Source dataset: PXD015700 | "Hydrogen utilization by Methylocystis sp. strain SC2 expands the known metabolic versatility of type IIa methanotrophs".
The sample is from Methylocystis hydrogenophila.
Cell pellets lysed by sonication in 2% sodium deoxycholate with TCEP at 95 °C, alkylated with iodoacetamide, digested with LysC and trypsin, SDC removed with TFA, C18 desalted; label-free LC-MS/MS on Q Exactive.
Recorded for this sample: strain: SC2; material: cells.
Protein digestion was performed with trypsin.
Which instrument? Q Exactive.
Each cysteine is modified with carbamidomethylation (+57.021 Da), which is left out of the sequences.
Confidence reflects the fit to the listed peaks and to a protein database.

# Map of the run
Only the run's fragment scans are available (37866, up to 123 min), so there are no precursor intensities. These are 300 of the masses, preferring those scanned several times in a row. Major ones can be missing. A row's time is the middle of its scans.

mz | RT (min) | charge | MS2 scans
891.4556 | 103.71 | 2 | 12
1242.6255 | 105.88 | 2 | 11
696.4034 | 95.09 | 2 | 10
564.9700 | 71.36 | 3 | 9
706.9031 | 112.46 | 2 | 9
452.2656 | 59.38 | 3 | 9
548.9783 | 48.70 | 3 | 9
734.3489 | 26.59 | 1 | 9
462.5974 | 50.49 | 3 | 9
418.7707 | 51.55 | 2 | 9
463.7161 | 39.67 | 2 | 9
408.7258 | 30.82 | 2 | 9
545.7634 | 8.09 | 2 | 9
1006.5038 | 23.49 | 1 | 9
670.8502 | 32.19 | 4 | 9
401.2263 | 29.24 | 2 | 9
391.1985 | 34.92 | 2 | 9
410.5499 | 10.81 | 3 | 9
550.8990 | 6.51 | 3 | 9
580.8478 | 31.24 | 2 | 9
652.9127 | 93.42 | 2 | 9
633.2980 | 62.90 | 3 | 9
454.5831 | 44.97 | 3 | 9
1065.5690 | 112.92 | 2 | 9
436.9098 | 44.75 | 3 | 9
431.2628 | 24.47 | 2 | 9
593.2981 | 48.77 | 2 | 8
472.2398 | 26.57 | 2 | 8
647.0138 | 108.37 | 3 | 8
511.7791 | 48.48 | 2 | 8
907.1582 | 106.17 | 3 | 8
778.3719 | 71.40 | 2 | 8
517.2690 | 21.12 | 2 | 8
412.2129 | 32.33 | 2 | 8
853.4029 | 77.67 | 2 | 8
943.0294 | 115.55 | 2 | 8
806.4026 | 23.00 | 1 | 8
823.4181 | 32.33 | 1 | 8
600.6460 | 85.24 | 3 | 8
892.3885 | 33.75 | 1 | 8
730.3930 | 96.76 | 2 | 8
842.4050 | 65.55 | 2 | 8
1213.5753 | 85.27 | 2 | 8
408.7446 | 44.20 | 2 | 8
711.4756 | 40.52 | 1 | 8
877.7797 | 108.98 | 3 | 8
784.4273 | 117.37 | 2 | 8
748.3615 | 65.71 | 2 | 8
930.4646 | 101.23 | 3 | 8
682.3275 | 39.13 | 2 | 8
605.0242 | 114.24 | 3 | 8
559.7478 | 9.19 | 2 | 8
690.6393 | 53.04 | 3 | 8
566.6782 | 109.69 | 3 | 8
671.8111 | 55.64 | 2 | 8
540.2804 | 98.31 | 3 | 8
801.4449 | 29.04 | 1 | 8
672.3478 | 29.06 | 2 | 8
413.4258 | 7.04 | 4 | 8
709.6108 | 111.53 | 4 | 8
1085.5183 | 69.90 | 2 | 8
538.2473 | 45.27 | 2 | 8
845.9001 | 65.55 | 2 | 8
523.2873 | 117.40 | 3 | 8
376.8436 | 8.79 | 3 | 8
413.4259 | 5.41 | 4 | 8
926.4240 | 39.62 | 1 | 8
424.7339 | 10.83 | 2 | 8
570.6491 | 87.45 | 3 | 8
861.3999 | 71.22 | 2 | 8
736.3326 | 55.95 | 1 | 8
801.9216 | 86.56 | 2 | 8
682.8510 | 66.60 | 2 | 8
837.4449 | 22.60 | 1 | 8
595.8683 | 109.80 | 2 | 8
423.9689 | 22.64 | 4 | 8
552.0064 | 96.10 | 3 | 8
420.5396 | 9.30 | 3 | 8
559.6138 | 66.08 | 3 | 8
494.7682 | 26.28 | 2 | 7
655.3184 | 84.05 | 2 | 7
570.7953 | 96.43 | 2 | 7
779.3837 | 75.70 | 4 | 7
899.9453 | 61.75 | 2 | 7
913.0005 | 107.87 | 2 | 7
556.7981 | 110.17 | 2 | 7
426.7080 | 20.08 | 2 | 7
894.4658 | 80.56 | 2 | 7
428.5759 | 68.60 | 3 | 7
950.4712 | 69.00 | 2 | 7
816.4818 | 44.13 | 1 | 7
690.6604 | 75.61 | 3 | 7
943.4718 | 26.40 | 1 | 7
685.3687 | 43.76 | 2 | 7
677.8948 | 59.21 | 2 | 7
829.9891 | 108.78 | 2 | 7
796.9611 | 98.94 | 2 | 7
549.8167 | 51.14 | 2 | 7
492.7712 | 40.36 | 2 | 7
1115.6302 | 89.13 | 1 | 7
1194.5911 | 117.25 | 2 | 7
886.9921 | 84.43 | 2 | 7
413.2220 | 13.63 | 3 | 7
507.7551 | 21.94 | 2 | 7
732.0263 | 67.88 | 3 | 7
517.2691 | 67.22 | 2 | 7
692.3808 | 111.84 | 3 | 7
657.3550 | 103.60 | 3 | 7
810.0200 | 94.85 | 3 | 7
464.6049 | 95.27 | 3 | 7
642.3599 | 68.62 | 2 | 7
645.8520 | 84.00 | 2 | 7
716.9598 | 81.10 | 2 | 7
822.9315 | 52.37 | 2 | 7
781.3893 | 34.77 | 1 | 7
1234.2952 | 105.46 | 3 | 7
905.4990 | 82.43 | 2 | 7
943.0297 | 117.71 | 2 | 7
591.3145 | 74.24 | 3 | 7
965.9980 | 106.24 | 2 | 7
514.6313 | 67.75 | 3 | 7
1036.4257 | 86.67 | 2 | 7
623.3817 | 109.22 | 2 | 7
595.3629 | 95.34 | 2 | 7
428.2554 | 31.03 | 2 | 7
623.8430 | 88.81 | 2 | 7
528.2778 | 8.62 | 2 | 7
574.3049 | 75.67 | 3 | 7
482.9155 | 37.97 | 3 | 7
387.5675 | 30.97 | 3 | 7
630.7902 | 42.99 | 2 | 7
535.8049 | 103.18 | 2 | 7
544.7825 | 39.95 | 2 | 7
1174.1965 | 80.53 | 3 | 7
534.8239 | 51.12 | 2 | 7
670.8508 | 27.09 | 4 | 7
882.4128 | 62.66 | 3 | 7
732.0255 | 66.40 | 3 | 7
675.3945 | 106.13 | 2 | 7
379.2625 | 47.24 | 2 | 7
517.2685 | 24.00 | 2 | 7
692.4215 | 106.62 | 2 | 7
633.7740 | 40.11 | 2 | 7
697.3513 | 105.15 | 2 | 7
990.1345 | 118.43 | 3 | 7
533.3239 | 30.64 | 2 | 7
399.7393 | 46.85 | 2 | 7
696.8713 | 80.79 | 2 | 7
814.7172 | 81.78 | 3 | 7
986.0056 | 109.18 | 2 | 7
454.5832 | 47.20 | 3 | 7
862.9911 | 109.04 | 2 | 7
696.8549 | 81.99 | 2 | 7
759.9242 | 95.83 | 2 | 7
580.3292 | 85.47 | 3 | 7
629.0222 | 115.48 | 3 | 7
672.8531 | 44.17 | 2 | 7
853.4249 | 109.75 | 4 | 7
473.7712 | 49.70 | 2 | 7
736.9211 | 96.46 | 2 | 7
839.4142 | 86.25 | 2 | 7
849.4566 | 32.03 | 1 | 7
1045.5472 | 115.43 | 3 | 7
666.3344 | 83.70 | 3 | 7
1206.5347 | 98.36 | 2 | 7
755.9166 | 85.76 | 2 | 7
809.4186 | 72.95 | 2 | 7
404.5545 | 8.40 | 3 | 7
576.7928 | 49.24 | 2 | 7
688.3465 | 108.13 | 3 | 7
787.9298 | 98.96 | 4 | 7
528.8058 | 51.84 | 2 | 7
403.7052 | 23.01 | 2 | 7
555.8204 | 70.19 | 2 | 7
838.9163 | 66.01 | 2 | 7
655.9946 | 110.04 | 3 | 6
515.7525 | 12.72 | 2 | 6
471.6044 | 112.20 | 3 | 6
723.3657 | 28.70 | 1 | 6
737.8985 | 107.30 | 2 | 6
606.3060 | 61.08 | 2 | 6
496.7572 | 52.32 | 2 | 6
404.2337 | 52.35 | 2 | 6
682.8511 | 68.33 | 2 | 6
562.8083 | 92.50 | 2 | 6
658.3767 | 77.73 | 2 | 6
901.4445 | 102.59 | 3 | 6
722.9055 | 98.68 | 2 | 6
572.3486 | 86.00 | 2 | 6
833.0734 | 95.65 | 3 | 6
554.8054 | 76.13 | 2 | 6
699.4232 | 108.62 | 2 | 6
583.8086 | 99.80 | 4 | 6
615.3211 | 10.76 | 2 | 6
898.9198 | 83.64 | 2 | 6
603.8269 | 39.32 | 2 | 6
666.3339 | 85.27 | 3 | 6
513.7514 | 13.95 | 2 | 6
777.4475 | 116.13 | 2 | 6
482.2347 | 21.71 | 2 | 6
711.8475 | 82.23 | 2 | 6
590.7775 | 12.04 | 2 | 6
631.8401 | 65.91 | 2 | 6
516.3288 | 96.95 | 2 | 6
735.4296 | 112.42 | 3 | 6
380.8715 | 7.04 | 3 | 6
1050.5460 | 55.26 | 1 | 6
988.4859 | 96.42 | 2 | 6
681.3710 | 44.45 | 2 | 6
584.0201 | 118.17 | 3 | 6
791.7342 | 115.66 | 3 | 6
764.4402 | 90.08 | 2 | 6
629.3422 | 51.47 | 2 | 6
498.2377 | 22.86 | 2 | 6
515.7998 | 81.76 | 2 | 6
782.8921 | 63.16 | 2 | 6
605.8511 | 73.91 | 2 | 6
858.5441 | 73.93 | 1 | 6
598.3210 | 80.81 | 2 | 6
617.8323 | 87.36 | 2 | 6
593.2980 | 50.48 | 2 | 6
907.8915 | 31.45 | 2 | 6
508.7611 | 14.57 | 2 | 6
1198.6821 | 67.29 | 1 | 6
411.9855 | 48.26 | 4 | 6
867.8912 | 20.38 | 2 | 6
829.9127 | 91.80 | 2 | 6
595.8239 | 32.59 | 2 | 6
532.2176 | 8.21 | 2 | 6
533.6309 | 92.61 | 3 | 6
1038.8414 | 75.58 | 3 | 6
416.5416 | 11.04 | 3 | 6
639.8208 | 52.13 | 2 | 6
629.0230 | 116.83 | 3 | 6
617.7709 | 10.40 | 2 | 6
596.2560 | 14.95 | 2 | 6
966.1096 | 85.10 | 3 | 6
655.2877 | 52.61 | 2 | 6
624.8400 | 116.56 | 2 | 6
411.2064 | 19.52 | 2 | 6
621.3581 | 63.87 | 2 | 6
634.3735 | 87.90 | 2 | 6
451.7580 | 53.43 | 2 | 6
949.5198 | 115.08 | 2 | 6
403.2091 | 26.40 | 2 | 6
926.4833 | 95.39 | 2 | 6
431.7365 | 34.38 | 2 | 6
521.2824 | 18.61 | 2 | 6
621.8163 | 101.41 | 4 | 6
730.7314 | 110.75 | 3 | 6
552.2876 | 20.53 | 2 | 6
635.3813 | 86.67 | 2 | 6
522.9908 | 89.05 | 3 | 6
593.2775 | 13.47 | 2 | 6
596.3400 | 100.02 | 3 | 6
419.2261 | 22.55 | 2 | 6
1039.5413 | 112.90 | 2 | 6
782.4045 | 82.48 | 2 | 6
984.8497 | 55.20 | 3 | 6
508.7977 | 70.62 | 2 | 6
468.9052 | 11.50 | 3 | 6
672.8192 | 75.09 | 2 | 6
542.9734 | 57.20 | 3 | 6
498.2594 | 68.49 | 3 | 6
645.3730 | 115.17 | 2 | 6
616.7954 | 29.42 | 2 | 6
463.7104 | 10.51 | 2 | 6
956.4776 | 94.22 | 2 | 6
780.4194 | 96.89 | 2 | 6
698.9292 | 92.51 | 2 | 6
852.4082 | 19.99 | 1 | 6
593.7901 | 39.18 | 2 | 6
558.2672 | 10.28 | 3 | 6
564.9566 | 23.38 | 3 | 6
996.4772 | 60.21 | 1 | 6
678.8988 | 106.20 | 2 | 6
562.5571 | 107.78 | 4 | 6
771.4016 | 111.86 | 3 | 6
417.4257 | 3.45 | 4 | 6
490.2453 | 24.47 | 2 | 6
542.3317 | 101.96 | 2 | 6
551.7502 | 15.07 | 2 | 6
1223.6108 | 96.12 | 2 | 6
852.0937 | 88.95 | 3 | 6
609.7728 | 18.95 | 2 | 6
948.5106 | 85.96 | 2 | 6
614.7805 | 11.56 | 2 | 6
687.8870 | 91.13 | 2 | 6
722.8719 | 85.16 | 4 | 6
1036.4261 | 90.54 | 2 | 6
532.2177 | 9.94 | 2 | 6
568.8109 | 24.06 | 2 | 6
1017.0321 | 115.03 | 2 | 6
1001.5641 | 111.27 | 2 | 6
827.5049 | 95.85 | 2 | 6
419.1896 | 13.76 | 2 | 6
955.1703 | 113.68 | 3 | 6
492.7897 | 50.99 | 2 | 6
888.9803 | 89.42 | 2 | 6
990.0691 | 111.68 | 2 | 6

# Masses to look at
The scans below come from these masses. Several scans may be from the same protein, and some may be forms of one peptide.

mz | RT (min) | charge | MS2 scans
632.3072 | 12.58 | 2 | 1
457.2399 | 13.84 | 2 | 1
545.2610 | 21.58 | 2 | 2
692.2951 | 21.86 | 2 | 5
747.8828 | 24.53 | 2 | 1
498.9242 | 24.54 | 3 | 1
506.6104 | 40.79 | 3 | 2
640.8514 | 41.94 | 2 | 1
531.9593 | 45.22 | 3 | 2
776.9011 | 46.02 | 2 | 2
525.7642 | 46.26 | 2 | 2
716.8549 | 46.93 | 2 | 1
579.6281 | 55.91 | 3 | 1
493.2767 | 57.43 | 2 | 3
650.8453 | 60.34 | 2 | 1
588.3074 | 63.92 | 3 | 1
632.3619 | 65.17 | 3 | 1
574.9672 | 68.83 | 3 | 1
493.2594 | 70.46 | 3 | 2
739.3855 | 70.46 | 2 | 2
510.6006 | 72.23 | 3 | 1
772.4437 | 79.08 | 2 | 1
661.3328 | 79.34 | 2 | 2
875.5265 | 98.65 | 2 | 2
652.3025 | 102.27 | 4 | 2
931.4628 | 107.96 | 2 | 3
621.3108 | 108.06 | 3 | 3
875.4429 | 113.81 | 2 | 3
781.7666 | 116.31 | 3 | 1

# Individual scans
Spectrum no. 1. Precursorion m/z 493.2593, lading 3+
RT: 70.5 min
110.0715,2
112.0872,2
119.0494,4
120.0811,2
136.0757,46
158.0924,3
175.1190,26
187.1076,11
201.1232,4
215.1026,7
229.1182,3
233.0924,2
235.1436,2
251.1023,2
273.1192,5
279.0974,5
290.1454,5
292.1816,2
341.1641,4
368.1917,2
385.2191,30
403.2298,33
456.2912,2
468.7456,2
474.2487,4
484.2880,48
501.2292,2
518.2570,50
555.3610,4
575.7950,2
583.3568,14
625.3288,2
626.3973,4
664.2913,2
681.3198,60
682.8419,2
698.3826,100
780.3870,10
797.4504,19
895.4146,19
ID: RLDVVDVYDLDR
Chance of being right: 99%
Other contenders: nothing close
Source protein: Sox C-terminal domain-containing protein (EHO51_04740, A0A3G8M361, Methylocystis rosea)
Matched peaks:
112.0872: imm. R-NH3
136.0757: imm. Y
158.0924: y_1-NH3
175.1190: y_1
187.1076: int. DV-CO
201.1232: int. LD-CO
215.1026: int. DV
229.1182: int. LD
251.1023: int. YD-CO
273.1192: y_2-NH3
279.0974: int. YD
290.1454: y_2
292.1816: b_5²⁺
341.1641: y_5²⁺
368.1917: b_3-NH3
385.2191: b_3
403.2298: y_3
456.2912: a_4
484.2880: b_4
501.2292: y_4-NH3
518.2570: y_4
555.3610: a_5
583.3568: b_5
664.2913: y_5-NH3
681.3198: y_5
698.3826: b_6
780.3870: y_6
797.4504: b_7
895.4146: y_7

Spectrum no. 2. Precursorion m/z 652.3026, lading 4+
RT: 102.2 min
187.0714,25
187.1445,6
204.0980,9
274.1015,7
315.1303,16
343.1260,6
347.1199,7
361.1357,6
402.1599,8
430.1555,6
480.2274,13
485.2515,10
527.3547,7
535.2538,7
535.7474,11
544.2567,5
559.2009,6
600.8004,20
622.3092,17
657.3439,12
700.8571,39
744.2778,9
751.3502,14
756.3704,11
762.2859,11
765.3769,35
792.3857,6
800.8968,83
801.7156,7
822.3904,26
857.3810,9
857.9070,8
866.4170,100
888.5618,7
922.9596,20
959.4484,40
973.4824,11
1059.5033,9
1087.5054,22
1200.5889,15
ID: DAQSSGDTIMAESLLQHAEHYFR
Chance of being right: 99%
Other contenders: nothing close
Source protein: DUF4167 domain-containing protein (F7D13_13805, A0ABX6ELI3, Methylocystis rosea)
Matched peaks:
187.0714: b_2
274.1015: int. GDT
315.1303: b_3
347.1199: int. SSGD
361.1357: int. SGDT
402.1599: b_4
480.2274: y_7²⁺
485.2515: y_3
535.2538: y_8-H2O²⁺
535.7474: y_8-NH3²⁺
544.2567: y_8²⁺
600.8004: y_9²⁺
622.3092: y_4
657.3439: y_10²⁺
700.8571: y_11²⁺
744.2778: b_8-H2O
751.3502: y_5
756.3704: y_12-H2O²⁺
762.2859: b_8
765.3769: y_12²⁺
792.3857: y_13-NH3²⁺
800.8968: y_13²⁺
822.3904: y_6
857.9070: y_14-NH3²⁺
866.4170: y_14²⁺
922.9596: y_15²⁺
959.4484: y_7
973.4824: y_16²⁺
1059.5033: y_18²⁺
1087.5054: y_8
1200.5889: y_9

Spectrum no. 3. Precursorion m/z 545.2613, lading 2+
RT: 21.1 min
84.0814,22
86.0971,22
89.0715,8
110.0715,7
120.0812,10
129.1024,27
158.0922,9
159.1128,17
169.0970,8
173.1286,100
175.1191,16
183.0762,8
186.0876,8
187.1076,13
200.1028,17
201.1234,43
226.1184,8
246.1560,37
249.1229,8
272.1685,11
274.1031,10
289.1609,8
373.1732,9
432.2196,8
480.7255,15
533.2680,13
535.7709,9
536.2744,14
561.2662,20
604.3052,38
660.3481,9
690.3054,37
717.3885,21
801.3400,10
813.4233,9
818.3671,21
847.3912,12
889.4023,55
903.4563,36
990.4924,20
ID: SIAQEEADAR
Chance of being right: 99%
Other contenders: nothing close
Source protein: ABC transporter substrate-binding protein (F7D13_04605, A0ABX6EIX9, Methylocystis rosea)
Matched peaks:
86.0971: imm. L/I
158.0922: y_1-NH3
173.1286: a_2
175.1191: y_1
200.1028: int. AQ
201.1234: b_2
246.1560: y_2
432.2196: y_4
561.2662: y_5
690.3054: y_6
801.3400: y_7-NH3
818.3671: y_7
889.4023: y_8
Likely interfering peptide: VSGEIAEQTR [z=2] - b_2 187.1076, b_4 373.1732, y_4 533.2680, y_5 604.3052, y_6 717.3885, y_8 903.4563, y_9 990.4924

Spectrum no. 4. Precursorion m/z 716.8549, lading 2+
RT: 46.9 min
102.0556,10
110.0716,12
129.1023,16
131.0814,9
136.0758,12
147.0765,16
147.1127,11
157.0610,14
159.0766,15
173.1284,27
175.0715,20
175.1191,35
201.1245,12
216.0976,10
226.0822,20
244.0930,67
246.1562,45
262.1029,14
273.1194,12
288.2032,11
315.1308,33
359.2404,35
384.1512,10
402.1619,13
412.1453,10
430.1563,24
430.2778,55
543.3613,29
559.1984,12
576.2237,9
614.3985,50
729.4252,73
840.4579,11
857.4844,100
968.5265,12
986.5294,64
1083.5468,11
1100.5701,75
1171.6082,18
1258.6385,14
ID: SSSANEQDALALAR
Chance of being right: 99%
Other contenders: nothing close
Source protein: Enoyl-CoA hydratase/isomerase family protein (F7D13_12820, A0ABX6EJF8, Methylocystis rosea)
Matched peaks:
102.0556: imm. E
131.0814: int. SA-CO
147.0765: a_2
157.0610: b_2-H2O
159.0766: int. SA
175.0715: b_2
175.1191: y_1
244.0930: b_3-H2O
246.1562: y_2
262.1029: b_3
273.1194: int. SAN
315.1308: b_4-H2O
359.2404: y_3
402.1619: int. SANE
430.1563: b_5-NH3
430.2778: y_4
543.3613: y_5
559.1984: b_6-NH3
576.2237: b_6
614.3985: y_6
729.4252: y_7
840.4579: y_8-NH3
857.4844: y_8
986.5294: y_9
1083.5468: y_10-NH3
1100.5701: y_10
1171.6082: y_11
1258.6385: y_12

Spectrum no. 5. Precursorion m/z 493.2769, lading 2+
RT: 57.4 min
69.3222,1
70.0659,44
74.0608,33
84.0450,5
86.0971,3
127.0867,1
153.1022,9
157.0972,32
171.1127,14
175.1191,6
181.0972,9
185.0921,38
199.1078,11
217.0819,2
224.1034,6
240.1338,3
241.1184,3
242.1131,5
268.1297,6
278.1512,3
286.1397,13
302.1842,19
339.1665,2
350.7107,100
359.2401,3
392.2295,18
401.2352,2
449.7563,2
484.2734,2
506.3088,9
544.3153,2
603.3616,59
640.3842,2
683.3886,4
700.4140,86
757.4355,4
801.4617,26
ID: SPTPPFLAR
Chance of being right: 99%
Other contenders: nothing close
Source protein: Sox C-terminal domain-containing protein (EHO51_04740, A0A3G8M361, Methylocystis rosea)
Matched peaks:
70.0659: imm. P
74.0608: imm. T
86.0971: imm. L/I
157.0972: a_2
171.1127: int. PT-CO
175.1191: y_1
181.0972: int. PT-H2O
185.0921: b_2
199.1078: int. PT
268.1297: b_3-H2O
286.1397: b_3
302.1842: y_5²⁺
350.7107: y_6²⁺
359.2401: y_3
392.2295: y_7-H2O²⁺
401.2352: y_7²⁺
449.7563: y_8²⁺
484.2734: precursor-H2O²⁺
506.3088: y_4
603.3616: y_5
683.3886: y_6-NH3
700.4140: y_6
801.4617: y_7

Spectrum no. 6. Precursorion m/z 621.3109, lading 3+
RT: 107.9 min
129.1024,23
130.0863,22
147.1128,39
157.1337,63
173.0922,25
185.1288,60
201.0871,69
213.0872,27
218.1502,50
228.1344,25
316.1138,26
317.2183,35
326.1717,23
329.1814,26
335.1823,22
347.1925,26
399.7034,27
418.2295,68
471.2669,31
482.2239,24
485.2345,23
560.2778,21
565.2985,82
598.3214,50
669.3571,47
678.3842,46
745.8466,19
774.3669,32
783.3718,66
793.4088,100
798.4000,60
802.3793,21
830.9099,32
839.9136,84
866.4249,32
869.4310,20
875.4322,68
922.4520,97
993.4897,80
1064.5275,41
ID: VQGAELAEAAEDLFAEAK
Chance of being right: 99%
Other contenders: nothing close
Source protein: DUF5132 domain-containing protein (EHO51_12460, A0A3G8MBT4, Methylocystis rosea)
Matched peaks:
129.1024: y_1-H2O
130.0863: y_1-NH3
147.1128: y_1
157.1337: int. LA-CO
173.0922: int. AE-CO
185.1288: int. LA
201.0871: int. AE
218.1502: y_2
228.1344: b_2
316.1138: int. AED
329.1814: y_3-H2O
347.1925: y_3
418.2295: y_4
485.2345: b_5
565.2985: y_5
598.3214: b_6
669.3571: b_7
678.3842: y_6
793.4088: y_7
798.4000: b_8
869.4310: b_9
922.4520: y_8
993.4897: y_9
1064.5275: y_10

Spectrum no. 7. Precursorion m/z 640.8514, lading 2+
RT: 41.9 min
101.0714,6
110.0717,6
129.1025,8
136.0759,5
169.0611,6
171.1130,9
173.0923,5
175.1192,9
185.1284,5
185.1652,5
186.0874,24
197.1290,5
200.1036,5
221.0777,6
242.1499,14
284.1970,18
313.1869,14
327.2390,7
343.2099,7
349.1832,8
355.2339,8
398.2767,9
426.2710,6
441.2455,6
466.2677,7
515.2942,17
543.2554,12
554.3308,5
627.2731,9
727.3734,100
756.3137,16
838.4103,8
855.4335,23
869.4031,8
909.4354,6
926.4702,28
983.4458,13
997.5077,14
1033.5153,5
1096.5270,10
ID: LGLAAQPDTAPAR
Chance of being right: 99%
Other contenders: nothing close
Source protein: tRNA (Adenosine(37)-N6)-threonylcarbamoyltransferase complex dimerization subunit type 1 TsaB (tsaB, A0ABX6EFV8, Methylocystis rosea)
Matched peaks:
101.0714: imm. Q
171.1130: b_2
173.0923: int. TA
175.1192: y_1
185.1284: int. LA
200.1036: int. AQ
242.1499: int. GLA
284.1970: b_3
313.1869: int. GLAA
327.2390: a_4
343.2099: y_3
355.2339: b_4
398.2767: a_5
426.2710: b_5
515.2942: y_5
554.3308: b_6
727.3734: y_7
838.4103: y_8-NH3
855.4335: y_8
909.4354: y_9-NH3
926.4702: y_9
997.5077: y_10

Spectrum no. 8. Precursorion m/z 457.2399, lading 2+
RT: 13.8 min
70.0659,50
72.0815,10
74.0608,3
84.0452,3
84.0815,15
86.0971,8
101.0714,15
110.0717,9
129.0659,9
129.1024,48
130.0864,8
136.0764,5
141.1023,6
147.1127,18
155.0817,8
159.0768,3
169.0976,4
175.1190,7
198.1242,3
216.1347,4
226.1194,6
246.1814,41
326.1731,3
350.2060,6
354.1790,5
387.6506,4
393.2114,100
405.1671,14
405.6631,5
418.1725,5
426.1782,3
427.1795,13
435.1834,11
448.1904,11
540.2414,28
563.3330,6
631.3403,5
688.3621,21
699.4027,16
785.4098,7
ID: GAPGAQADVK
Chance of being right: 99%
Other contenders: nothing close
Source protein: Enoyl-CoA hydratase/isomerase family protein (F7D13_12820, A0ABX6EJF8, Methylocystis rosea)
Matched peaks:
70.0659: imm. P
72.0815: imm. V
84.0452: imm. Q-NH3
84.0815: imm. K-NH3
101.0714: a_2
129.0659: b_2
129.1024: y_1-H2O
130.0864: y_1-NH3
141.1023: int. AP-CO
147.1127: y_1
155.0817: int. PG
169.0976: int. AP
198.1242: a_3
226.1194: b_3
246.1814: y_2
354.1790: b_5
393.2114: y_8²⁺
540.2414: int. PGAQAD
631.3403: y_6
688.3621: y_7
785.4098: y_8

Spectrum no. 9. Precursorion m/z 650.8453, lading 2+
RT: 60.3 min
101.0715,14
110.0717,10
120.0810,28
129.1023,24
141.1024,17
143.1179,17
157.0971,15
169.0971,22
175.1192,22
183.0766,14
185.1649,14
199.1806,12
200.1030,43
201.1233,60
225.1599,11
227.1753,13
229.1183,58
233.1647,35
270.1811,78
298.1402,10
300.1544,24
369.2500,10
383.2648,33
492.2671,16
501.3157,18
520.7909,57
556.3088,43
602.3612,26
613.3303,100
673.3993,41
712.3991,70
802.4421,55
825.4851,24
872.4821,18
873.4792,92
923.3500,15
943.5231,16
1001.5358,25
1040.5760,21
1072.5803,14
ID: not identified

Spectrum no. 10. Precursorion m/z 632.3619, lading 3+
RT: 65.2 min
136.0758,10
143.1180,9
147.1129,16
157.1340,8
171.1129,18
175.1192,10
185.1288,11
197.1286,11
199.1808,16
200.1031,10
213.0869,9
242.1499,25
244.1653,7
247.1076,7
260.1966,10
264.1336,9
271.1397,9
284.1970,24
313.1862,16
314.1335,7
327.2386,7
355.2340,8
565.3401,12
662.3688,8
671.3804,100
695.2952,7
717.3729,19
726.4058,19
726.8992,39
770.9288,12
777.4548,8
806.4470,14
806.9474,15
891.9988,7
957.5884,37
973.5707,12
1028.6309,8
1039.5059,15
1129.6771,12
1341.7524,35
Compared with scan 7, the neutral mass is about 614.38 Da heavier. Recurring here: scan 7's b_2, b_3 and b_4. Moved by the same mass: scan 7's y_3 to 957.5884 (y_8 here), y_5 to 1129.6771 (y_10 here), y_7 to 1341.7524 (y_12 here).
ID: LGLAAQPDTAPARPLYLK
Chance of being right: 99%
Other contenders: nothing close
Source protein: tRNA (Adenosine(37)-N6)-threonylcarbamoyltransferase complex dimerization subunit type 1 TsaB (tsaB, A0ABX6EFV8, Methylocystis rosea)
Matched peaks:
136.0758: imm. Y
143.1180: a_2
147.1129: y_1
157.1340: int. LA-CO
171.1129: b_2
185.1288: int. LA
200.1031: int. AQ
213.0869: int. PD
242.1499: int. GLA
260.1966: y_2
271.1397: int. AAQ
284.1970: b_3
313.1862: int. GLAA
314.1335: int. PDT
327.2386: a_4
355.2340: b_4
565.3401: y_10²⁺
662.3688: y_12-H2O²⁺
671.3804: y_12²⁺
726.4058: y_13-H2O²⁺
726.8992: y_13-NH3²⁺
770.9288: y_14²⁺
806.4470: y_15²⁺
806.9474: y_15²⁺ iso1
957.5884: y_8
1028.6309: y_9
1129.6771: y_10
1341.7524: y_12

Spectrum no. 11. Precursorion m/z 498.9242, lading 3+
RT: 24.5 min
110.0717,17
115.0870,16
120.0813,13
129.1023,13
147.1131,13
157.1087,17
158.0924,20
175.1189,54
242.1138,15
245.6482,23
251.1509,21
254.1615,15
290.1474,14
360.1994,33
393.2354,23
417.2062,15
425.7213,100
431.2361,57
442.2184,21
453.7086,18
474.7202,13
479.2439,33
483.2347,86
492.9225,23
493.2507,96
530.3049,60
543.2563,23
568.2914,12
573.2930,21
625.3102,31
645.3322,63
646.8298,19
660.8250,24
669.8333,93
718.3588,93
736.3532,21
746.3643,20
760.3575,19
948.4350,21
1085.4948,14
ID: RPRPPMDDVAGGAR
Chance of being right: 99%
Other contenders: nothing close
Source protein: DUF4167 domain-containing protein (F7D13_13805, A0ABX6ELI3, Methylocystis rosea)
Matched peaks:
157.1087: y_1-H2O
158.0924: y_1-NH3
175.1189: y_1
245.6482: b_4-NH3²⁺
254.1615: b_2
360.1994: y_4
393.2354: b_3-NH3
417.2062: b_7-NH3²⁺
425.7213: b_7²⁺
431.2361: y_5
474.7202: b_8-NH3²⁺
483.2347: b_8²⁺
492.9225: precursor-H2O³⁺
493.2507: precursor-NH3³⁺
530.3049: y_6
543.2563: y_11²⁺
568.2914: b_10²⁺
625.3102: b_12²⁺
645.3322: y_7
660.8250: b_13²⁺
669.8333: y_13²⁺
760.3575: y_8
948.4350: b_8-NH3

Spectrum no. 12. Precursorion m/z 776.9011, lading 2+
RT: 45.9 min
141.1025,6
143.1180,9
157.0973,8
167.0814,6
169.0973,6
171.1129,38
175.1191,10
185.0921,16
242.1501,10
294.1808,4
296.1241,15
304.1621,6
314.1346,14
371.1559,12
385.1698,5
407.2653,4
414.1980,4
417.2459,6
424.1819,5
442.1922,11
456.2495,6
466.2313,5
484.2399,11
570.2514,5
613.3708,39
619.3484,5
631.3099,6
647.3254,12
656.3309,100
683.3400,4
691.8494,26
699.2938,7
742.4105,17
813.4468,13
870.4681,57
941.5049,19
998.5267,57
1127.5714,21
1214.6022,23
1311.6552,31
ID: AAVPSEGAGAEPVLER
Chance of being right: 90%
Other contenders: AVAPSEGAGAEPVLER (5%)
These differ by one swap of neighbours.
Source protein: a variant or close relative of DUF4167 domain-containing protein (F7D13_13805, A0ABX6ELI3, Methylocystis rosea)
Matched peaks, assuming the first:
143.1180: int. AV-CO
157.0973: int. PS-CO
167.0814: int. PS-H2O
171.1129: int. AV
175.1191: y_1
185.0921: int. PS
242.1501: b_3
296.1241: int. PSE-H2O
304.1621: y_2
314.1346: int. PSE
371.1559: int. PSEG
417.2459: y_3
442.1922: int. PSEGA
613.3708: y_5
647.3254: y_13-H2O²⁺
656.3309: y_13²⁺
683.3400: b_8
742.4105: y_6
813.4468: y_7
870.4681: y_8
941.5049: y_9
998.5267: y_10
1127.5714: y_11
1214.6022: y_12
1311.6552: y_13

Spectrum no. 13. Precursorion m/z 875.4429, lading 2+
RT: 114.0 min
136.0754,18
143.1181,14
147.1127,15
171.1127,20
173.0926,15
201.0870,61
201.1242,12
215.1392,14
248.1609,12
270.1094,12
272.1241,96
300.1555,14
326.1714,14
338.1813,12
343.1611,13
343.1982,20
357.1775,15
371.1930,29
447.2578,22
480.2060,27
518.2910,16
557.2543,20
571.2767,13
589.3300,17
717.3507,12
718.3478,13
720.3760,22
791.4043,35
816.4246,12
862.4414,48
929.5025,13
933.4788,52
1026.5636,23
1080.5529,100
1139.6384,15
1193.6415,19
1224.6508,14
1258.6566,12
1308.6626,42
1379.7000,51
ID: AEAVADIFAAAMAAAQTK
Chance of being right: 99%
Other contenders: nothing close
Source protein: DUF5132 domain-containing protein (EHO51_12460, A0A3G8MBT4, Methylocystis rosea)
Matched peaks:
143.1181: int. AV-CO
147.1127: y_1
171.1127: int. AV
173.0926: a_2
201.0870: b_2
248.1609: y_2
272.1241: b_3
300.1555: int. EAV
343.1982: a_4
357.1775: int. AVAD
371.1930: b_4
447.2578: y_4
518.2910: y_5
557.2543: b_6
589.3300: y_6
720.3760: y_7
791.4043: y_8
862.4414: y_9
933.4788: y_10
1080.5529: y_11
1193.6415: y_12
1308.6626: y_13
1379.7000: y_14

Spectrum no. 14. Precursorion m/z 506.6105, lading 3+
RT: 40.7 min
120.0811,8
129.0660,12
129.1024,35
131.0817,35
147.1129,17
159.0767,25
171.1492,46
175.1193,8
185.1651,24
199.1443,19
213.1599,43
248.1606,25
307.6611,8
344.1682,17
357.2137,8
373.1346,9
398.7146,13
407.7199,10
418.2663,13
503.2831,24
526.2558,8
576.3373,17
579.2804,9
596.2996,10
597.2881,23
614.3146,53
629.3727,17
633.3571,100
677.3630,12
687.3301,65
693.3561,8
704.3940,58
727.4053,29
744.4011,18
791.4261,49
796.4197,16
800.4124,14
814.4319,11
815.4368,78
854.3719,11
ID: not identified

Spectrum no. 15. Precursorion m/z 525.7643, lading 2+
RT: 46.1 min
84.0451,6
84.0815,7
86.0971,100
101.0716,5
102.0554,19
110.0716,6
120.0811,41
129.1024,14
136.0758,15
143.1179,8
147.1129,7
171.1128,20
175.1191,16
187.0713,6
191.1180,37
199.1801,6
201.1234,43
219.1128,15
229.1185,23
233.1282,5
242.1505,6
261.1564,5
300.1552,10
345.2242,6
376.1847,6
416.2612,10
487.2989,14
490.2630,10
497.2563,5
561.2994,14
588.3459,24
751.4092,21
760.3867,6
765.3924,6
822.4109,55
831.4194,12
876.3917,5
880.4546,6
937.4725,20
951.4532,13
ID: VEGGFASLDR
Chance of being right: 99%
Other contenders: nothing close
Source protein: tRNA (Adenosine(37)-N6)-threonylcarbamoyltransferase complex dimerization subunit type 1 TsaB (tsaB, A0ABX6EFV8, Methylocystis rosea) (or a close relative)
Matched peaks:
84.0451: imm. E-H2O
86.0971: imm. L/I
102.0554: imm. E
120.0811: imm. F
175.1191: y_1
187.0713: int. EG
191.1180: int. FA-CO
201.1234: a_2
219.1128: int. FA
229.1185: b_2
490.2630: y_4
561.2994: y_5
765.3924: y_7
822.4109: y_8
951.4532: y_9

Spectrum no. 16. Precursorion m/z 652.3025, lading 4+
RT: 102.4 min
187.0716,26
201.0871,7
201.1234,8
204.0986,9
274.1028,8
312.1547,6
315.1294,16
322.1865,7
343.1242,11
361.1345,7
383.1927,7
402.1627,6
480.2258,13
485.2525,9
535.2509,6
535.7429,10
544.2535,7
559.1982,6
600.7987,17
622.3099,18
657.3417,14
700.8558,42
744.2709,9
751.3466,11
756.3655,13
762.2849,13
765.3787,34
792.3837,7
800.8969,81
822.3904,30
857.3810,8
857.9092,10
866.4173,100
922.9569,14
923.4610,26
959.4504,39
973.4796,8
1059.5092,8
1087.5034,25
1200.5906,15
The same precursor as scan 2 and at about the same time. Shared peaks include that scan's y_10²⁺, y_11²⁺, y_12²⁺, y_13²⁺, y_14²⁺, y_15²⁺, y_16²⁺ and y_18²⁺.
ID: DAQSSGDTIMAESLLQHAEHYFR
Chance of being right: 99%
Other contenders: nothing close
Source protein: DUF4167 domain-containing protein (F7D13_13805, A0ABX6ELI3, Methylocystis rosea)
Matched peaks:
187.0716: b_2
201.0871: int. AE
201.1234: int. SL
274.1028: int. GDT
315.1294: b_3
322.1865: y_2
361.1345: int. SGDT
402.1627: b_4
480.2258: y_7²⁺
485.2525: y_3
535.2509: y_8-H2O²⁺
535.7429: y_8-NH3²⁺
544.2535: y_8²⁺
600.7987: y_9²⁺
622.3099: y_4
657.3417: y_10²⁺
700.8558: y_11²⁺
744.2709: b_8-H2O
751.3466: y_5
756.3655: y_12-H2O²⁺
762.2849: b_8
765.3787: y_12²⁺
792.3837: y_13-NH3²⁺
800.8969: y_13²⁺
822.3904: y_6
857.9092: y_14-NH3²⁺
866.4173: y_14²⁺
922.9569: y_15²⁺
923.4610: y_15²⁺ iso1
959.4504: y_7
973.4796: y_16²⁺
1059.5092: y_18²⁺
1087.5034: y_8
1200.5906: y_9

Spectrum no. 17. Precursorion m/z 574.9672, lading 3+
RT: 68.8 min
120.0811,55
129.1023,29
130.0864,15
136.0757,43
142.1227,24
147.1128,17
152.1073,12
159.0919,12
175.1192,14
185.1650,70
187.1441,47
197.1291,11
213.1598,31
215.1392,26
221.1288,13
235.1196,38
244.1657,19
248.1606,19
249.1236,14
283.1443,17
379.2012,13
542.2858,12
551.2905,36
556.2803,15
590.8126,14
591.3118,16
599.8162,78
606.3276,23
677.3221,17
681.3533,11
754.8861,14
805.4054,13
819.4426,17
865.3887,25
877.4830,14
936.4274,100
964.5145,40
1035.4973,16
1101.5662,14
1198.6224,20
ID: LTFYPHSSAIGAVMTK
Chance of being right: 99%
Other contenders: nothing close
Source protein: ABC transporter substrate-binding protein (F7D13_04605, A0ABX6EIX9, Methylocystis rosea)
Matched peaks:
120.0811: imm. F
129.1023: y_1-H2O
130.0864: y_1-NH3
136.0757: imm. Y
147.1128: y_1
187.1441: a_2
197.1291: b_2-H2O
215.1392: b_2
221.1288: int. TF-CO
235.1196: int. PH
248.1606: y_2
249.1236: int. TF
379.2012: y_3
542.2858: y_11-H2O²⁺
551.2905: y_11²⁺
590.8126: y_12-H2O²⁺
591.3118: y_12-H2O²⁺ iso1
599.8162: y_12²⁺
606.3276: y_6
681.3533: y_13²⁺
754.8861: y_14²⁺
805.4054: y_15²⁺
877.4830: y_9
964.5145: y_10
1101.5662: y_11
1198.6224: y_12

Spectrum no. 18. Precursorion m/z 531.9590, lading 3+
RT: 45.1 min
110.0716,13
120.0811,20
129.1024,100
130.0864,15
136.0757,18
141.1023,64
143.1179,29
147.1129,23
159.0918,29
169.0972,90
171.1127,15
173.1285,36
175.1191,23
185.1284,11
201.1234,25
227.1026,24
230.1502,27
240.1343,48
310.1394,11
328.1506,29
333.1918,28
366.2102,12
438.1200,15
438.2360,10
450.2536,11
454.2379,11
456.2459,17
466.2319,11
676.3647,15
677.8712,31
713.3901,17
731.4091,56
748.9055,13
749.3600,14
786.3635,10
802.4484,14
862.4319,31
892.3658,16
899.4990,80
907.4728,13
ID: PAAPETKPAPSTIWK
Chance of being right: 99%
Other contenders: nothing close
Source protein: Protein-export membrane protein SecG (secG, A0A3G8M8H8, Methylocystis rosea)
Matched peaks:
129.1024: y_1-H2O
130.0864: y_1-NH3
141.1023: a_2
147.1129: y_1
159.0918: imm. W
169.0972: b_2
227.1026: int. PE
230.1502: int. TK
240.1343: b_3
310.1394: int. PET-H2O
328.1506: int. PET
333.1918: y_2
366.2102: y_6²⁺
438.2360: a_5
450.2536: y_8²⁺
456.2459: int. PETK
466.2319: b_5
677.8712: y_12²⁺
713.3901: y_13²⁺
731.4091: y_6
748.9055: y_14²⁺
802.4484: y_7
899.4990: y_8

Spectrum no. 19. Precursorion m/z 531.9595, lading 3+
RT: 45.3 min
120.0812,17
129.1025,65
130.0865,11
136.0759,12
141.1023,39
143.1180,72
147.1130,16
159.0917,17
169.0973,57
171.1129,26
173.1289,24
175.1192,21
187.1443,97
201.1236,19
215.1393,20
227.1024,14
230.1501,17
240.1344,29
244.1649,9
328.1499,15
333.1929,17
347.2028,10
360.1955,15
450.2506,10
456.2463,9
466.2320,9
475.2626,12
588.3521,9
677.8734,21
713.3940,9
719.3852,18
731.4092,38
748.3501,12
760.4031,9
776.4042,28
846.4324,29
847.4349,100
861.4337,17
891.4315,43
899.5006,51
The same precursor as scan 18 and at about the same time. The peaks in common include scan 18's b_5, y_1, y_2, y_6, y_8, y_8²⁺, y_12²⁺ and y_13²⁺.
ID: PAAPETKPAPSTIWK
Chance of being right: 99%
Other contenders: nothing close
Source protein: Protein-export membrane protein SecG (secG, A0A3G8M8H8, Methylocystis rosea)
Matched peaks:
129.1025: y_1-H2O
130.0865: y_1-NH3
141.1023: a_2
147.1130: y_1
159.0917: imm. W
169.0973: b_2
240.1344: b_3
328.1499: int. PET
333.1929: y_2
450.2506: y_8²⁺
456.2463: int. PETK
466.2320: b_5
677.8734: y_12²⁺
713.3940: y_13²⁺
731.4092: y_6
846.4324: b_9-NH3
899.5006: y_8

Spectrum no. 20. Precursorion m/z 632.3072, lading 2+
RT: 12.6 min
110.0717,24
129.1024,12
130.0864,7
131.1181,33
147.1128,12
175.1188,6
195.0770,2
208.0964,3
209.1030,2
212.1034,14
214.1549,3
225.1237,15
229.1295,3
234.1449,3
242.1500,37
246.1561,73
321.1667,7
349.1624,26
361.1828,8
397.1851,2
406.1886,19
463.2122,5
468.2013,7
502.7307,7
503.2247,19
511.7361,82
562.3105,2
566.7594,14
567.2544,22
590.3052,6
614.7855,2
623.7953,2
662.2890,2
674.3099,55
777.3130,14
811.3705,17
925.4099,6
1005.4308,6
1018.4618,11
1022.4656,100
ID: IQPNHPTDDAR
Chance of being right: 99%
Other contenders: nothing close
Source protein: Ethanolamine ammonia-lyase large subunit (eutB, A0ABX6EI19, Methylocystis rosea)
Matched peaks:
110.0717: imm. H
175.1188: y_1
212.1034: int. PN
214.1549: a_2
225.1237: b_2-NH3
229.1295: y_2-NH3
242.1500: b_2
246.1561: y_2
349.1624: int. PNH
361.1828: y_3
397.1851: y_7-H2O²⁺
406.1886: y_7²⁺
463.2122: y_8²⁺
502.7307: y_9-H2O²⁺
503.2247: y_9-NH3²⁺
511.7361: y_9²⁺
562.3105: a_5
566.7594: y_10-H2O²⁺
567.2544: y_10-NH3²⁺
590.3052: b_5
623.7953: precursor-NH3²⁺
662.2890: int. PNHPTD
674.3099: y_6
811.3705: y_7
925.4099: y_8
1005.4308: y_9-NH3
1018.4618: b_9
1022.4656: y_9

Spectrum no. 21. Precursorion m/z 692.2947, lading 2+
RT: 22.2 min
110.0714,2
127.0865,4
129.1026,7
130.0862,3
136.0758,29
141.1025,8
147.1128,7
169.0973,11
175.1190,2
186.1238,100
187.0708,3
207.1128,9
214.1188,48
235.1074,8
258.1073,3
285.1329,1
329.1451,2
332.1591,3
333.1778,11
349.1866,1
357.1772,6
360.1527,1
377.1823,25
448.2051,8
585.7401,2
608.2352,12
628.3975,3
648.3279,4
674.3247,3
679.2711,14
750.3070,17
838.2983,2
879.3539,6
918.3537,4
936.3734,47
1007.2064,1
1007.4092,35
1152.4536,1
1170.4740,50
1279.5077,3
ID: unknown

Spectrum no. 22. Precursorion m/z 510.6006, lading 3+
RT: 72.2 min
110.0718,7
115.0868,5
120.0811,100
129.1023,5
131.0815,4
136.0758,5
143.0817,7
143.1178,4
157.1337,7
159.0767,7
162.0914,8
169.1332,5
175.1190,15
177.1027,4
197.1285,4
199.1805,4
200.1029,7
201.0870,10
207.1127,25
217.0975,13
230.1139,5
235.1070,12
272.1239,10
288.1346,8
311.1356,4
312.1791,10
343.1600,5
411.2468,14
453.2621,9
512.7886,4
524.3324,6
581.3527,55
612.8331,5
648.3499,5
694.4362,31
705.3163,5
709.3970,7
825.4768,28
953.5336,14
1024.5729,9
ID: FSAAEAQMLGLVHR
Chance of being right: 99%
Other contenders: nothing close
Source protein: a variant or close relative of Enoyl-CoA hydratase/isomerase family protein (F7D13_12820, A0ABX6EJF8, Methylocystis rosea)
Matched peaks:
110.0718: imm. H
115.0868: int. AA-CO
120.0811: imm. F
131.0815: int. SA-CO
143.0817: int. AA
159.0767: int. SA
175.1190: y_1
200.1029: int. AQ
201.0870: int. AE
207.1127: a_2
217.0975: b_2-H2O
230.1139: int. SAA
235.1070: b_2
272.1239: int. AAE
288.1346: b_3-H2O
312.1791: y_2
343.1600: int. AAEA
411.2468: y_3
512.7886: y_9²⁺
524.3324: y_4
581.3527: y_5
612.8331: y_11²⁺
648.3499: y_12²⁺
694.4362: y_6
705.3163: b_7
825.4768: y_7
953.5336: y_8
1024.5729: y_9

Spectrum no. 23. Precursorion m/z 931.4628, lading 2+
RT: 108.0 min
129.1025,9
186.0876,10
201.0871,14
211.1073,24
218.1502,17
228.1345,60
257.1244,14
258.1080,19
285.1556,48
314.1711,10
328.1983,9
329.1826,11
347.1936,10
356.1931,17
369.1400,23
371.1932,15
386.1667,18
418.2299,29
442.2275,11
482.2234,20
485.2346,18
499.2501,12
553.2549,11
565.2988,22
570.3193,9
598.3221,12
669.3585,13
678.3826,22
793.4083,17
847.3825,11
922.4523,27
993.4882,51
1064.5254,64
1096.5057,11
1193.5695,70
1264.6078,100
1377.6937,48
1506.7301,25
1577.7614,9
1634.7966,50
The same neutral mass as scan 6, in a different charge state and at about the same time. Shared peaks include that scan's y_3, y_4, y_5, y_6, y_7, y_8, y_9 and y_10.
ID: VQGAELAEAAEDLFAEAK
Chance of being right: 99%
Other contenders: nothing close
Source protein: DUF5132 domain-containing protein (EHO51_12460, A0A3G8MBT4, Methylocystis rosea)
Matched peaks:
129.1025: y_1-H2O
186.0876: int. QG
201.0871: int. AE
211.1073: b_2-NH3
218.1502: y_2
228.1345: b_2
257.1244: int. QGA
258.1080: int. GAE
285.1556: b_3
314.1711: int. AEL
328.1983: a_4
329.1826: y_3-H2O
347.1936: y_3
356.1931: b_4
371.1932: int. GAEL
386.1667: int. QGAE
418.2299: y_4
485.2346: b_5
565.2988: y_5
598.3221: b_6
669.3585: b_7
678.3826: y_6
793.4083: y_7
922.4523: y_8
993.4882: y_9
1064.5254: y_10
1193.5695: y_11
1264.6078: y_12
1377.6937: y_13
1506.7301: y_14
1577.7614: y_15
1634.7966: y_16

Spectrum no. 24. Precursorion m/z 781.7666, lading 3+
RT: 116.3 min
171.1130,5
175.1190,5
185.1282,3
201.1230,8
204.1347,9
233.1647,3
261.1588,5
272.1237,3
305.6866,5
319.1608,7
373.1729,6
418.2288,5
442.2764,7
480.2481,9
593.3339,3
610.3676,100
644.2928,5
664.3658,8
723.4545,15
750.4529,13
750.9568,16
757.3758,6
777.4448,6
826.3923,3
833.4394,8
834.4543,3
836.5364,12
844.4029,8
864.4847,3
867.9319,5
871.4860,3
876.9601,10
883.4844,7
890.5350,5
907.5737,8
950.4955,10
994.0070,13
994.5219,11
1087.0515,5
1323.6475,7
ID: GDVTGDVISPPIGDLALLPAPVAR
Chance of being right: 99%
Other contenders: nothing close
Source protein: Uncharacterized protein (F7D13_10980, A0ABX6EIU6, Methylocystis rosea)
Matched peaks:
171.1130: int. IG
175.1190: y_1
185.1282: int. LA
201.1230: int. VT
272.1237: b_3
305.6866: y_6²⁺
373.1729: b_4
442.2764: y_4
480.2481: int. PPIGD
593.3339: y_6-NH3
610.3676: y_6
644.2928: b_7
723.4545: y_7
750.4529: y_15²⁺
750.9568: y_15²⁺ iso1
757.3758: b_8
826.3923: b_9-H2O
836.5364: y_8
844.4029: b_9
890.5350: y_9-NH3
907.5737: y_9
1323.6475: b_14

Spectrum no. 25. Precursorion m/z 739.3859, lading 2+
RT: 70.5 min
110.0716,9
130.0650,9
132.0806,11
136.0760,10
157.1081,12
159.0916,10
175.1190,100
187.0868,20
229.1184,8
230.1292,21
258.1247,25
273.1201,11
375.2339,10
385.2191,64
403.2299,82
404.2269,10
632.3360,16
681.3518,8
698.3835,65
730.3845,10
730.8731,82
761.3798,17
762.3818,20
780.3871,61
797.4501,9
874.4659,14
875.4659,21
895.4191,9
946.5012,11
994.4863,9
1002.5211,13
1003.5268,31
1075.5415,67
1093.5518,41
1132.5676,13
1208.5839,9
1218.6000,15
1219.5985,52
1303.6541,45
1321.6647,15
Same neutral mass as scan 1, in a different charge state and at about the same time. The peaks in common include scan 1's b_3, b_6, b_7, y_1, y_3, y_6 and y_7.
ID: RLDVVDVYDLDR
Chance of being right: 99%
Other contenders: nothing close
Source protein: Sox C-terminal domain-containing protein (EHO51_04740, A0A3G8M361, Methylocystis rosea)
Matched peaks:
136.0760: imm. Y
157.1081: y_1-H2O
175.1190: y_1
229.1184: int. LD
273.1201: y_2-NH3
385.2191: b_3
403.2299: y_3
681.3518: b_6-NH3
698.3835: b_6
730.3845: precursor-H2O²⁺
730.8731: precursor-NH3²⁺
762.3818: y_6-H2O
780.3871: y_6
797.4501: b_7
895.4191: y_7
994.4863: y_8
1075.5415: b_9
1093.5518: y_9
1208.5839: y_10
1303.6541: b_11
1321.6647: y_11

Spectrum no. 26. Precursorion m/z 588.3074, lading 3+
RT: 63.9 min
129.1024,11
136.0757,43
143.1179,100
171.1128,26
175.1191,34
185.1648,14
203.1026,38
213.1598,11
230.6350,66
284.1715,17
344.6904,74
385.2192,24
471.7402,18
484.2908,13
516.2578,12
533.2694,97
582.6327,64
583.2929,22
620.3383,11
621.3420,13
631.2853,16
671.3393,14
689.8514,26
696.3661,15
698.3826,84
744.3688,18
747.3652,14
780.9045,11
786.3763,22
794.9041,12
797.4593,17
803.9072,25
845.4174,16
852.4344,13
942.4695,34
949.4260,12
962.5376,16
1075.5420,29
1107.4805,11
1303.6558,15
Against scan 25, the neutral mass is about 285.14 Da heavier. Shared peaks include scan 25's b_3, b_6, b_7, b_9, b_11 and y_1.
ID: RLDVVDVYDLDRER
Chance of being right: 99%
Other contenders: nothing close
Source protein: Sox C-terminal domain-containing protein (EHO51_04740, A0A3G8M361, Methylocystis rosea)
Matched peaks:
136.0757: imm. Y
175.1191: y_1
230.6350: y_3²⁺
344.6904: y_5²⁺
385.2192: b_3
484.2908: b_4
533.2694: y_8²⁺
582.6327: precursor-NH3³⁺
689.8514: y_11²⁺
698.3826: b_6
747.3652: y_12²⁺
786.3763: y_6-NH3
794.9041: b_13²⁺
797.4593: b_7
803.9072: y_13²⁺
1075.5420: b_9
1303.6558: b_11

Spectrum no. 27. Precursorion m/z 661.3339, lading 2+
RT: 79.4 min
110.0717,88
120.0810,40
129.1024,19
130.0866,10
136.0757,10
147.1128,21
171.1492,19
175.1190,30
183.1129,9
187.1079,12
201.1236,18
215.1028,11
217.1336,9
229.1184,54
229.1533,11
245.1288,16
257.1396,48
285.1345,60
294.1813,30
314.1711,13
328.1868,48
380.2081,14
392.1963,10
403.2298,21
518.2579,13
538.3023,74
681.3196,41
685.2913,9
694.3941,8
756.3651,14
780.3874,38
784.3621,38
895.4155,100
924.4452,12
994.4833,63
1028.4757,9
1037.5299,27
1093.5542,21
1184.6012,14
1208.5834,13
Relative to scan 1, the neutral mass is about 156.10 Da lighter. The peaks in common include that scan's y_1, y_3, y_4, y_5, y_6 and y_7. Shifted by that mass: scan 1's b_3 to 229.1184 (b_2 here), b_4 to 328.1868 (b_3 here).
ID: LDVVDVYDLDR
Chance of being right: 99%
Other contenders: nothing close
Source protein: Sox C-terminal domain-containing protein (EHO51_04740, A0A3G8M361, Methylocystis rosea)
Matched peaks:
136.0757: imm. Y
175.1190: y_1
187.1079: int. DV-CO
201.1236: a_2
215.1028: int. DV
229.1184: b_2
314.1711: int. DVV
328.1868: b_3
403.2298: y_3
518.2579: y_4
681.3196: y_5
780.3874: y_6
895.4155: y_7
994.4833: y_8
1093.5542: y_9
1208.5834: y_10

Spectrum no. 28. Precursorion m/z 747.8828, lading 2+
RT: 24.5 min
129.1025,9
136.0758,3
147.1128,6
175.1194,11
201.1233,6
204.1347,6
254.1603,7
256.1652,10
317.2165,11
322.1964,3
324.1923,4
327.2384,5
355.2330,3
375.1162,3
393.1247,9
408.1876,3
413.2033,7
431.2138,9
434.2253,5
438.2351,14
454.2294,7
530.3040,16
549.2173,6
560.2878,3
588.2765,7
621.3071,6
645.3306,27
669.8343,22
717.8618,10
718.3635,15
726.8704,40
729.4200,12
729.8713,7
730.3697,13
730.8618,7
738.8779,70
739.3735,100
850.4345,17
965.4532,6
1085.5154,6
Same neutral mass as scan 11, in a different charge state and at about the same time. Recurring here: scan 11's b_2, y_1, y_6, y_7 and y_13²⁺.
ID: RPRPPMDDVAGGAR
Chance of being right: 90%
Other contenders: nothing close
Source protein: DUF4167 domain-containing protein (F7D13_13805, A0ABX6ELI3, Methylocystis rosea)
Matched peaks:
175.1194: y_1
254.1603: b_2
530.3040: y_6
588.2765: b_11-NH3²⁺
621.3071: y_12²⁺
645.3306: y_7
669.8343: y_13²⁺
738.8779: precursor-H2O²⁺
739.3735: precursor-NH3²⁺
850.4345: b_7
965.4532: b_8
1085.5154: y_11

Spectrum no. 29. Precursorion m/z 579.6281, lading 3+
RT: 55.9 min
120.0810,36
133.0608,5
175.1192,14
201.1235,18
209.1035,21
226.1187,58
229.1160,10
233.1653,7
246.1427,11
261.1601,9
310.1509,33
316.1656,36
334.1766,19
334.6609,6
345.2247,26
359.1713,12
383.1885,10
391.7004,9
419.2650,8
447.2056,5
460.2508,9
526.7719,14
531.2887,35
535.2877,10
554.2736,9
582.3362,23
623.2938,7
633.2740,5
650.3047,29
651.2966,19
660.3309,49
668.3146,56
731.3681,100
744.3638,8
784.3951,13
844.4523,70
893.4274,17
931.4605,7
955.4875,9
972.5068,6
ID: none found

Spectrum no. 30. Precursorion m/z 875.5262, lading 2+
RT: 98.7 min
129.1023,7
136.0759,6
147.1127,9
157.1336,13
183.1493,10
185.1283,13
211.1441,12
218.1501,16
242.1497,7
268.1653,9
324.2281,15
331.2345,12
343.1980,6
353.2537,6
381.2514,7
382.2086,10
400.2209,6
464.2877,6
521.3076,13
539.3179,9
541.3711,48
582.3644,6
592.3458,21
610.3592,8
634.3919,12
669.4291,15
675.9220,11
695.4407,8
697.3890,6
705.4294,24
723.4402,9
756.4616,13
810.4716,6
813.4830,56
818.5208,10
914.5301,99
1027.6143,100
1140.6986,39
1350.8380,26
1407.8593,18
ID: ALGTGPLLLTGSGAPLLAK
Chance of being right: 99%
Other contenders: nothing close
Source protein: tRNA (Adenosine(37)-N6)-threonylcarbamoyltransferase complex dimerization subunit type 1 TsaB (tsaB, A0ABX6EFV8, Methylocystis rosea)
Matched peaks:
129.1023: y_1-H2O
147.1127: y_1
157.1336: a_2
183.1493: int. PL-CO
185.1283: b_2
211.1441: int. PL
218.1501: y_2
242.1497: b_3
268.1653: int. GPL
324.2281: int. PLL
331.2345: y_3
343.1980: b_4
381.2514: int. GPLL
382.2086: b_5-H2O
400.2209: b_5
541.3711: y_5
582.3644: a_7
592.3458: b_7-H2O
610.3592: b_7
669.4291: y_7
675.9220: y_14²⁺
695.4407: a_8
705.4294: b_8-H2O
723.4402: b_8
756.4616: y_8
813.4830: y_9
818.5208: b_9-H2O
914.5301: y_10
1027.6143: y_11
1140.6986: y_12
1350.8380: y_14
1407.8593: y_15

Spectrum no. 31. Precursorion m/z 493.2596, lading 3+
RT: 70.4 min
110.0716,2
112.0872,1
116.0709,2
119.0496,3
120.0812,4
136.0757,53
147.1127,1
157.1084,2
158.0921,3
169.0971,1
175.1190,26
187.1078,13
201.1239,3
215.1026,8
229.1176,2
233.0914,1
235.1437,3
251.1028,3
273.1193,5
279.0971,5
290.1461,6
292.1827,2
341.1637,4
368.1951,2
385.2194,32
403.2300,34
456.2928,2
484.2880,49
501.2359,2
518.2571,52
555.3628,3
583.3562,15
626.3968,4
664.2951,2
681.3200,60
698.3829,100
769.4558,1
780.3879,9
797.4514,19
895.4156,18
Same neutral mass as scan 25, at another charge and at about the same time. Recurring here: scan 25's b_3, b_6, b_7, y_1, y_3, y_6 and y_7.
ID: RLDVVDVYDLDR
Chance of being right: 99%
Other contenders: nothing close
Source protein: Sox C-terminal domain-containing protein (EHO51_04740, A0A3G8M361, Methylocystis rosea)
Matched peaks:
112.0872: imm. R-NH3
136.0757: imm. Y
157.1084: y_1-H2O
158.0921: y_1-NH3
175.1190: y_1
187.1078: int. DV-CO
201.1239: int. LD-CO
215.1026: int. DV
229.1176: int. LD
251.1028: int. YD-CO
273.1193: y_2-NH3
279.0971: int. YD
290.1461: y_2
292.1827: b_5²⁺
341.1637: y_5²⁺
368.1951: b_3-NH3
385.2194: b_3
403.2300: y_3
456.2928: a_4
484.2880: b_4
501.2359: y_4-NH3
518.2571: y_4
555.3628: a_5
583.3562: b_5
664.2951: y_5-NH3
681.3200: y_5
698.3829: b_6
769.4558: a_7
780.3879: y_6
797.4514: b_7
895.4156: y_7

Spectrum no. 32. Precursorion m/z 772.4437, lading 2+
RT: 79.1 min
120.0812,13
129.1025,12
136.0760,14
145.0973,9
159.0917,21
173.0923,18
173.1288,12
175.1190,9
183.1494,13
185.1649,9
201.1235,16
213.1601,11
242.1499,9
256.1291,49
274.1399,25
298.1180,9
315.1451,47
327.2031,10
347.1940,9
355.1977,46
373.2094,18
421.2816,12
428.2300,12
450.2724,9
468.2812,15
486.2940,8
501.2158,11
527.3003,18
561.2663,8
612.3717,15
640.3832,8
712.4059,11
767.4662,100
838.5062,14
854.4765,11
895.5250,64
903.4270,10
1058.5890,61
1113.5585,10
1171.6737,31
ID: TATVLYGAPPLIAEK
Chance of being right: 90%
Other contenders: nothing close
Source protein: ABC transporter substrate-binding protein (F7D13_04605, A0ABX6EIX9, Methylocystis rosea)
Matched peaks:
129.1025: y_1-H2O
136.0760: imm. Y
145.0973: a_2
173.0923: b_2
173.1288: int. TV-CO
185.1649: int. VL-CO
201.1235: int. TV
213.1601: int. VL
256.1291: b_3-H2O
274.1399: b_3
347.1940: y_3
355.1977: b_4-H2O
373.2094: b_4
421.2816: int. PPLI
468.2812: b_5-H2O
486.2940: b_5
767.4662: y_7
838.5062: y_8
895.5250: y_9
1058.5890: y_10
1171.6737: y_11

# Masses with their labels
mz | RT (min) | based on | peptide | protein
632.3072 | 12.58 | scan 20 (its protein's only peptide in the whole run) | IQPNHPTDDAR | eutB (rests on one peptide)
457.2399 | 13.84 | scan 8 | GAPGAQADVK | Enoyl-CoA hydratase/isomerase family protein (A0ABX6EJF8)
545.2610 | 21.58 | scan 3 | SIAQEEADAR | ABC transporter substrate-binding protein (A0ABX6EIX9)
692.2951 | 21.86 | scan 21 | not assigned | -
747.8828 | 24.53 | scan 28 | RPRPPMDDVAGGAR | DUF4167 domain-containing protein (A0ABX6ELI3)
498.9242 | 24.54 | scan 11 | RPRPPMDDVAGGAR | DUF4167 domain-containing protein (A0ABX6ELI3)
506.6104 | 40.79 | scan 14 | not assigned | -
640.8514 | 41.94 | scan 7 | LGLAAQPDTAPAR | tsaB
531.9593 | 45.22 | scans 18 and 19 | PAAPETKPAPSTIWK | secG
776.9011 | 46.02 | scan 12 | AAVPSEGAGAEPVLER | a variant or close relative of DUF4167 domain-containing protein (A0ABX6ELI3)
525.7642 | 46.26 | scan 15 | VEGGFASLDR | tsaB (or a close relative)
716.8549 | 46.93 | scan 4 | SSSANEQDALALAR | Enoyl-CoA hydratase/isomerase family protein (A0ABX6EJF8)
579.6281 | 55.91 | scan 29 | not assigned | -
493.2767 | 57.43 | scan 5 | SPTPPFLAR | Sox C-terminal domain-containing protein (A0A3G8M361)
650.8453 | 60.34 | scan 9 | not assigned | -
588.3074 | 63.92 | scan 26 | RLDVVDVYDLDRER | Sox C-terminal domain-containing protein (A0A3G8M361)
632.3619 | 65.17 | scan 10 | LGLAAQPDTAPARPLYLK | tsaB
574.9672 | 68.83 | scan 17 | LTFYPHSSAIGAVMTK | ABC transporter substrate-binding protein (A0ABX6EIX9)
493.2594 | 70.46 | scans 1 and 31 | RLDVVDVYDLDR | Sox C-terminal domain-containing protein (A0A3G8M361)
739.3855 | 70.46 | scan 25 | RLDVVDVYDLDR | Sox C-terminal domain-containing protein (A0A3G8M361)
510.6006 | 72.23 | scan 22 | FSAAEAQMLGLVHR | a variant or close relative of Enoyl-CoA hydratase/isomerase family protein (A0ABX6EJF8)
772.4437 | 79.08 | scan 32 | TATVLYGAPPLIAEK | ABC transporter substrate-binding protein (A0ABX6EIX9)
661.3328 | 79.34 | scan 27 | LDVVDVYDLDR | Sox C-terminal domain-containing protein (A0A3G8M361)
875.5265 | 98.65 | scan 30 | ALGTGPLLLTGSGAPLLAK | tsaB
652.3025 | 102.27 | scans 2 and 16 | DAQSSGDTIMAESLLQHAEHYFR | DUF4167 domain-containing protein (A0ABX6ELI3)
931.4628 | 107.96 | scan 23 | VQGAELAEAAEDLFAEAK | DUF5132 domain-containing protein (A0A3G8MBT4)
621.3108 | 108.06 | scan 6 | VQGAELAEAAEDLFAEAK | DUF5132 domain-containing protein (A0A3G8MBT4)
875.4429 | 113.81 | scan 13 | AEAVADIFAAAMAAAQTK | DUF5132 domain-containing protein (A0A3G8MBT4)
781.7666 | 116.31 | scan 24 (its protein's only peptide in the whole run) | GDVTGDVISPPIGDLALLPAPVAR | Uncharacterized protein (A0ABX6EIU6) (rests on one peptide)

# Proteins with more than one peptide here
- Scans 1, 5, 25, 26, 27 and 31: 4 peptides of Sox C-terminal domain-containing protein (EHO51_04740, A0A3G8M361, Methylocystis rosea). These scans cover residues 48-61 and 180-188 of its 295 residues.
- Scans 2, 11, 12, 16 and 28: 3 peptides of DUF4167 domain-containing protein (F7D13_13805, A0ABX6ELI3, Methylocystis rosea) or of its close relatives.
- Scans 3, 17 and 32: 3 peptides of ABC transporter substrate-binding protein (F7D13_04605, A0ABX6EIX9, Methylocystis rosea). These scans cover residues 97-112, 155-169 and 283-292 of its 327 residues.
- Scans 4, 8 and 22: 3 peptides of Enoyl-CoA hydratase/isomerase family protein (F7D13_12820, A0ABX6EJF8, Methylocystis rosea) or of its close relatives.
- Scans 6, 13 and 23: 2 peptides of DUF5132 domain-containing protein (EHO51_12460, A0A3G8MBT4, Methylocystis rosea). These scans cover residues 48-83 of its 126 residues.
- Scans 7, 10, 15 and 30: 4 peptides of tRNA (Adenosine(37)-N6)-threonylcarbamoyltransferase complex dimerization subunit type 1 TsaB (tsaB, A0ABX6EFV8, Methylocystis rosea). These scans cover residues 52-61, 151-169 and 195-212 of its 246 residues. 1 of the peptides could also come from a close relative.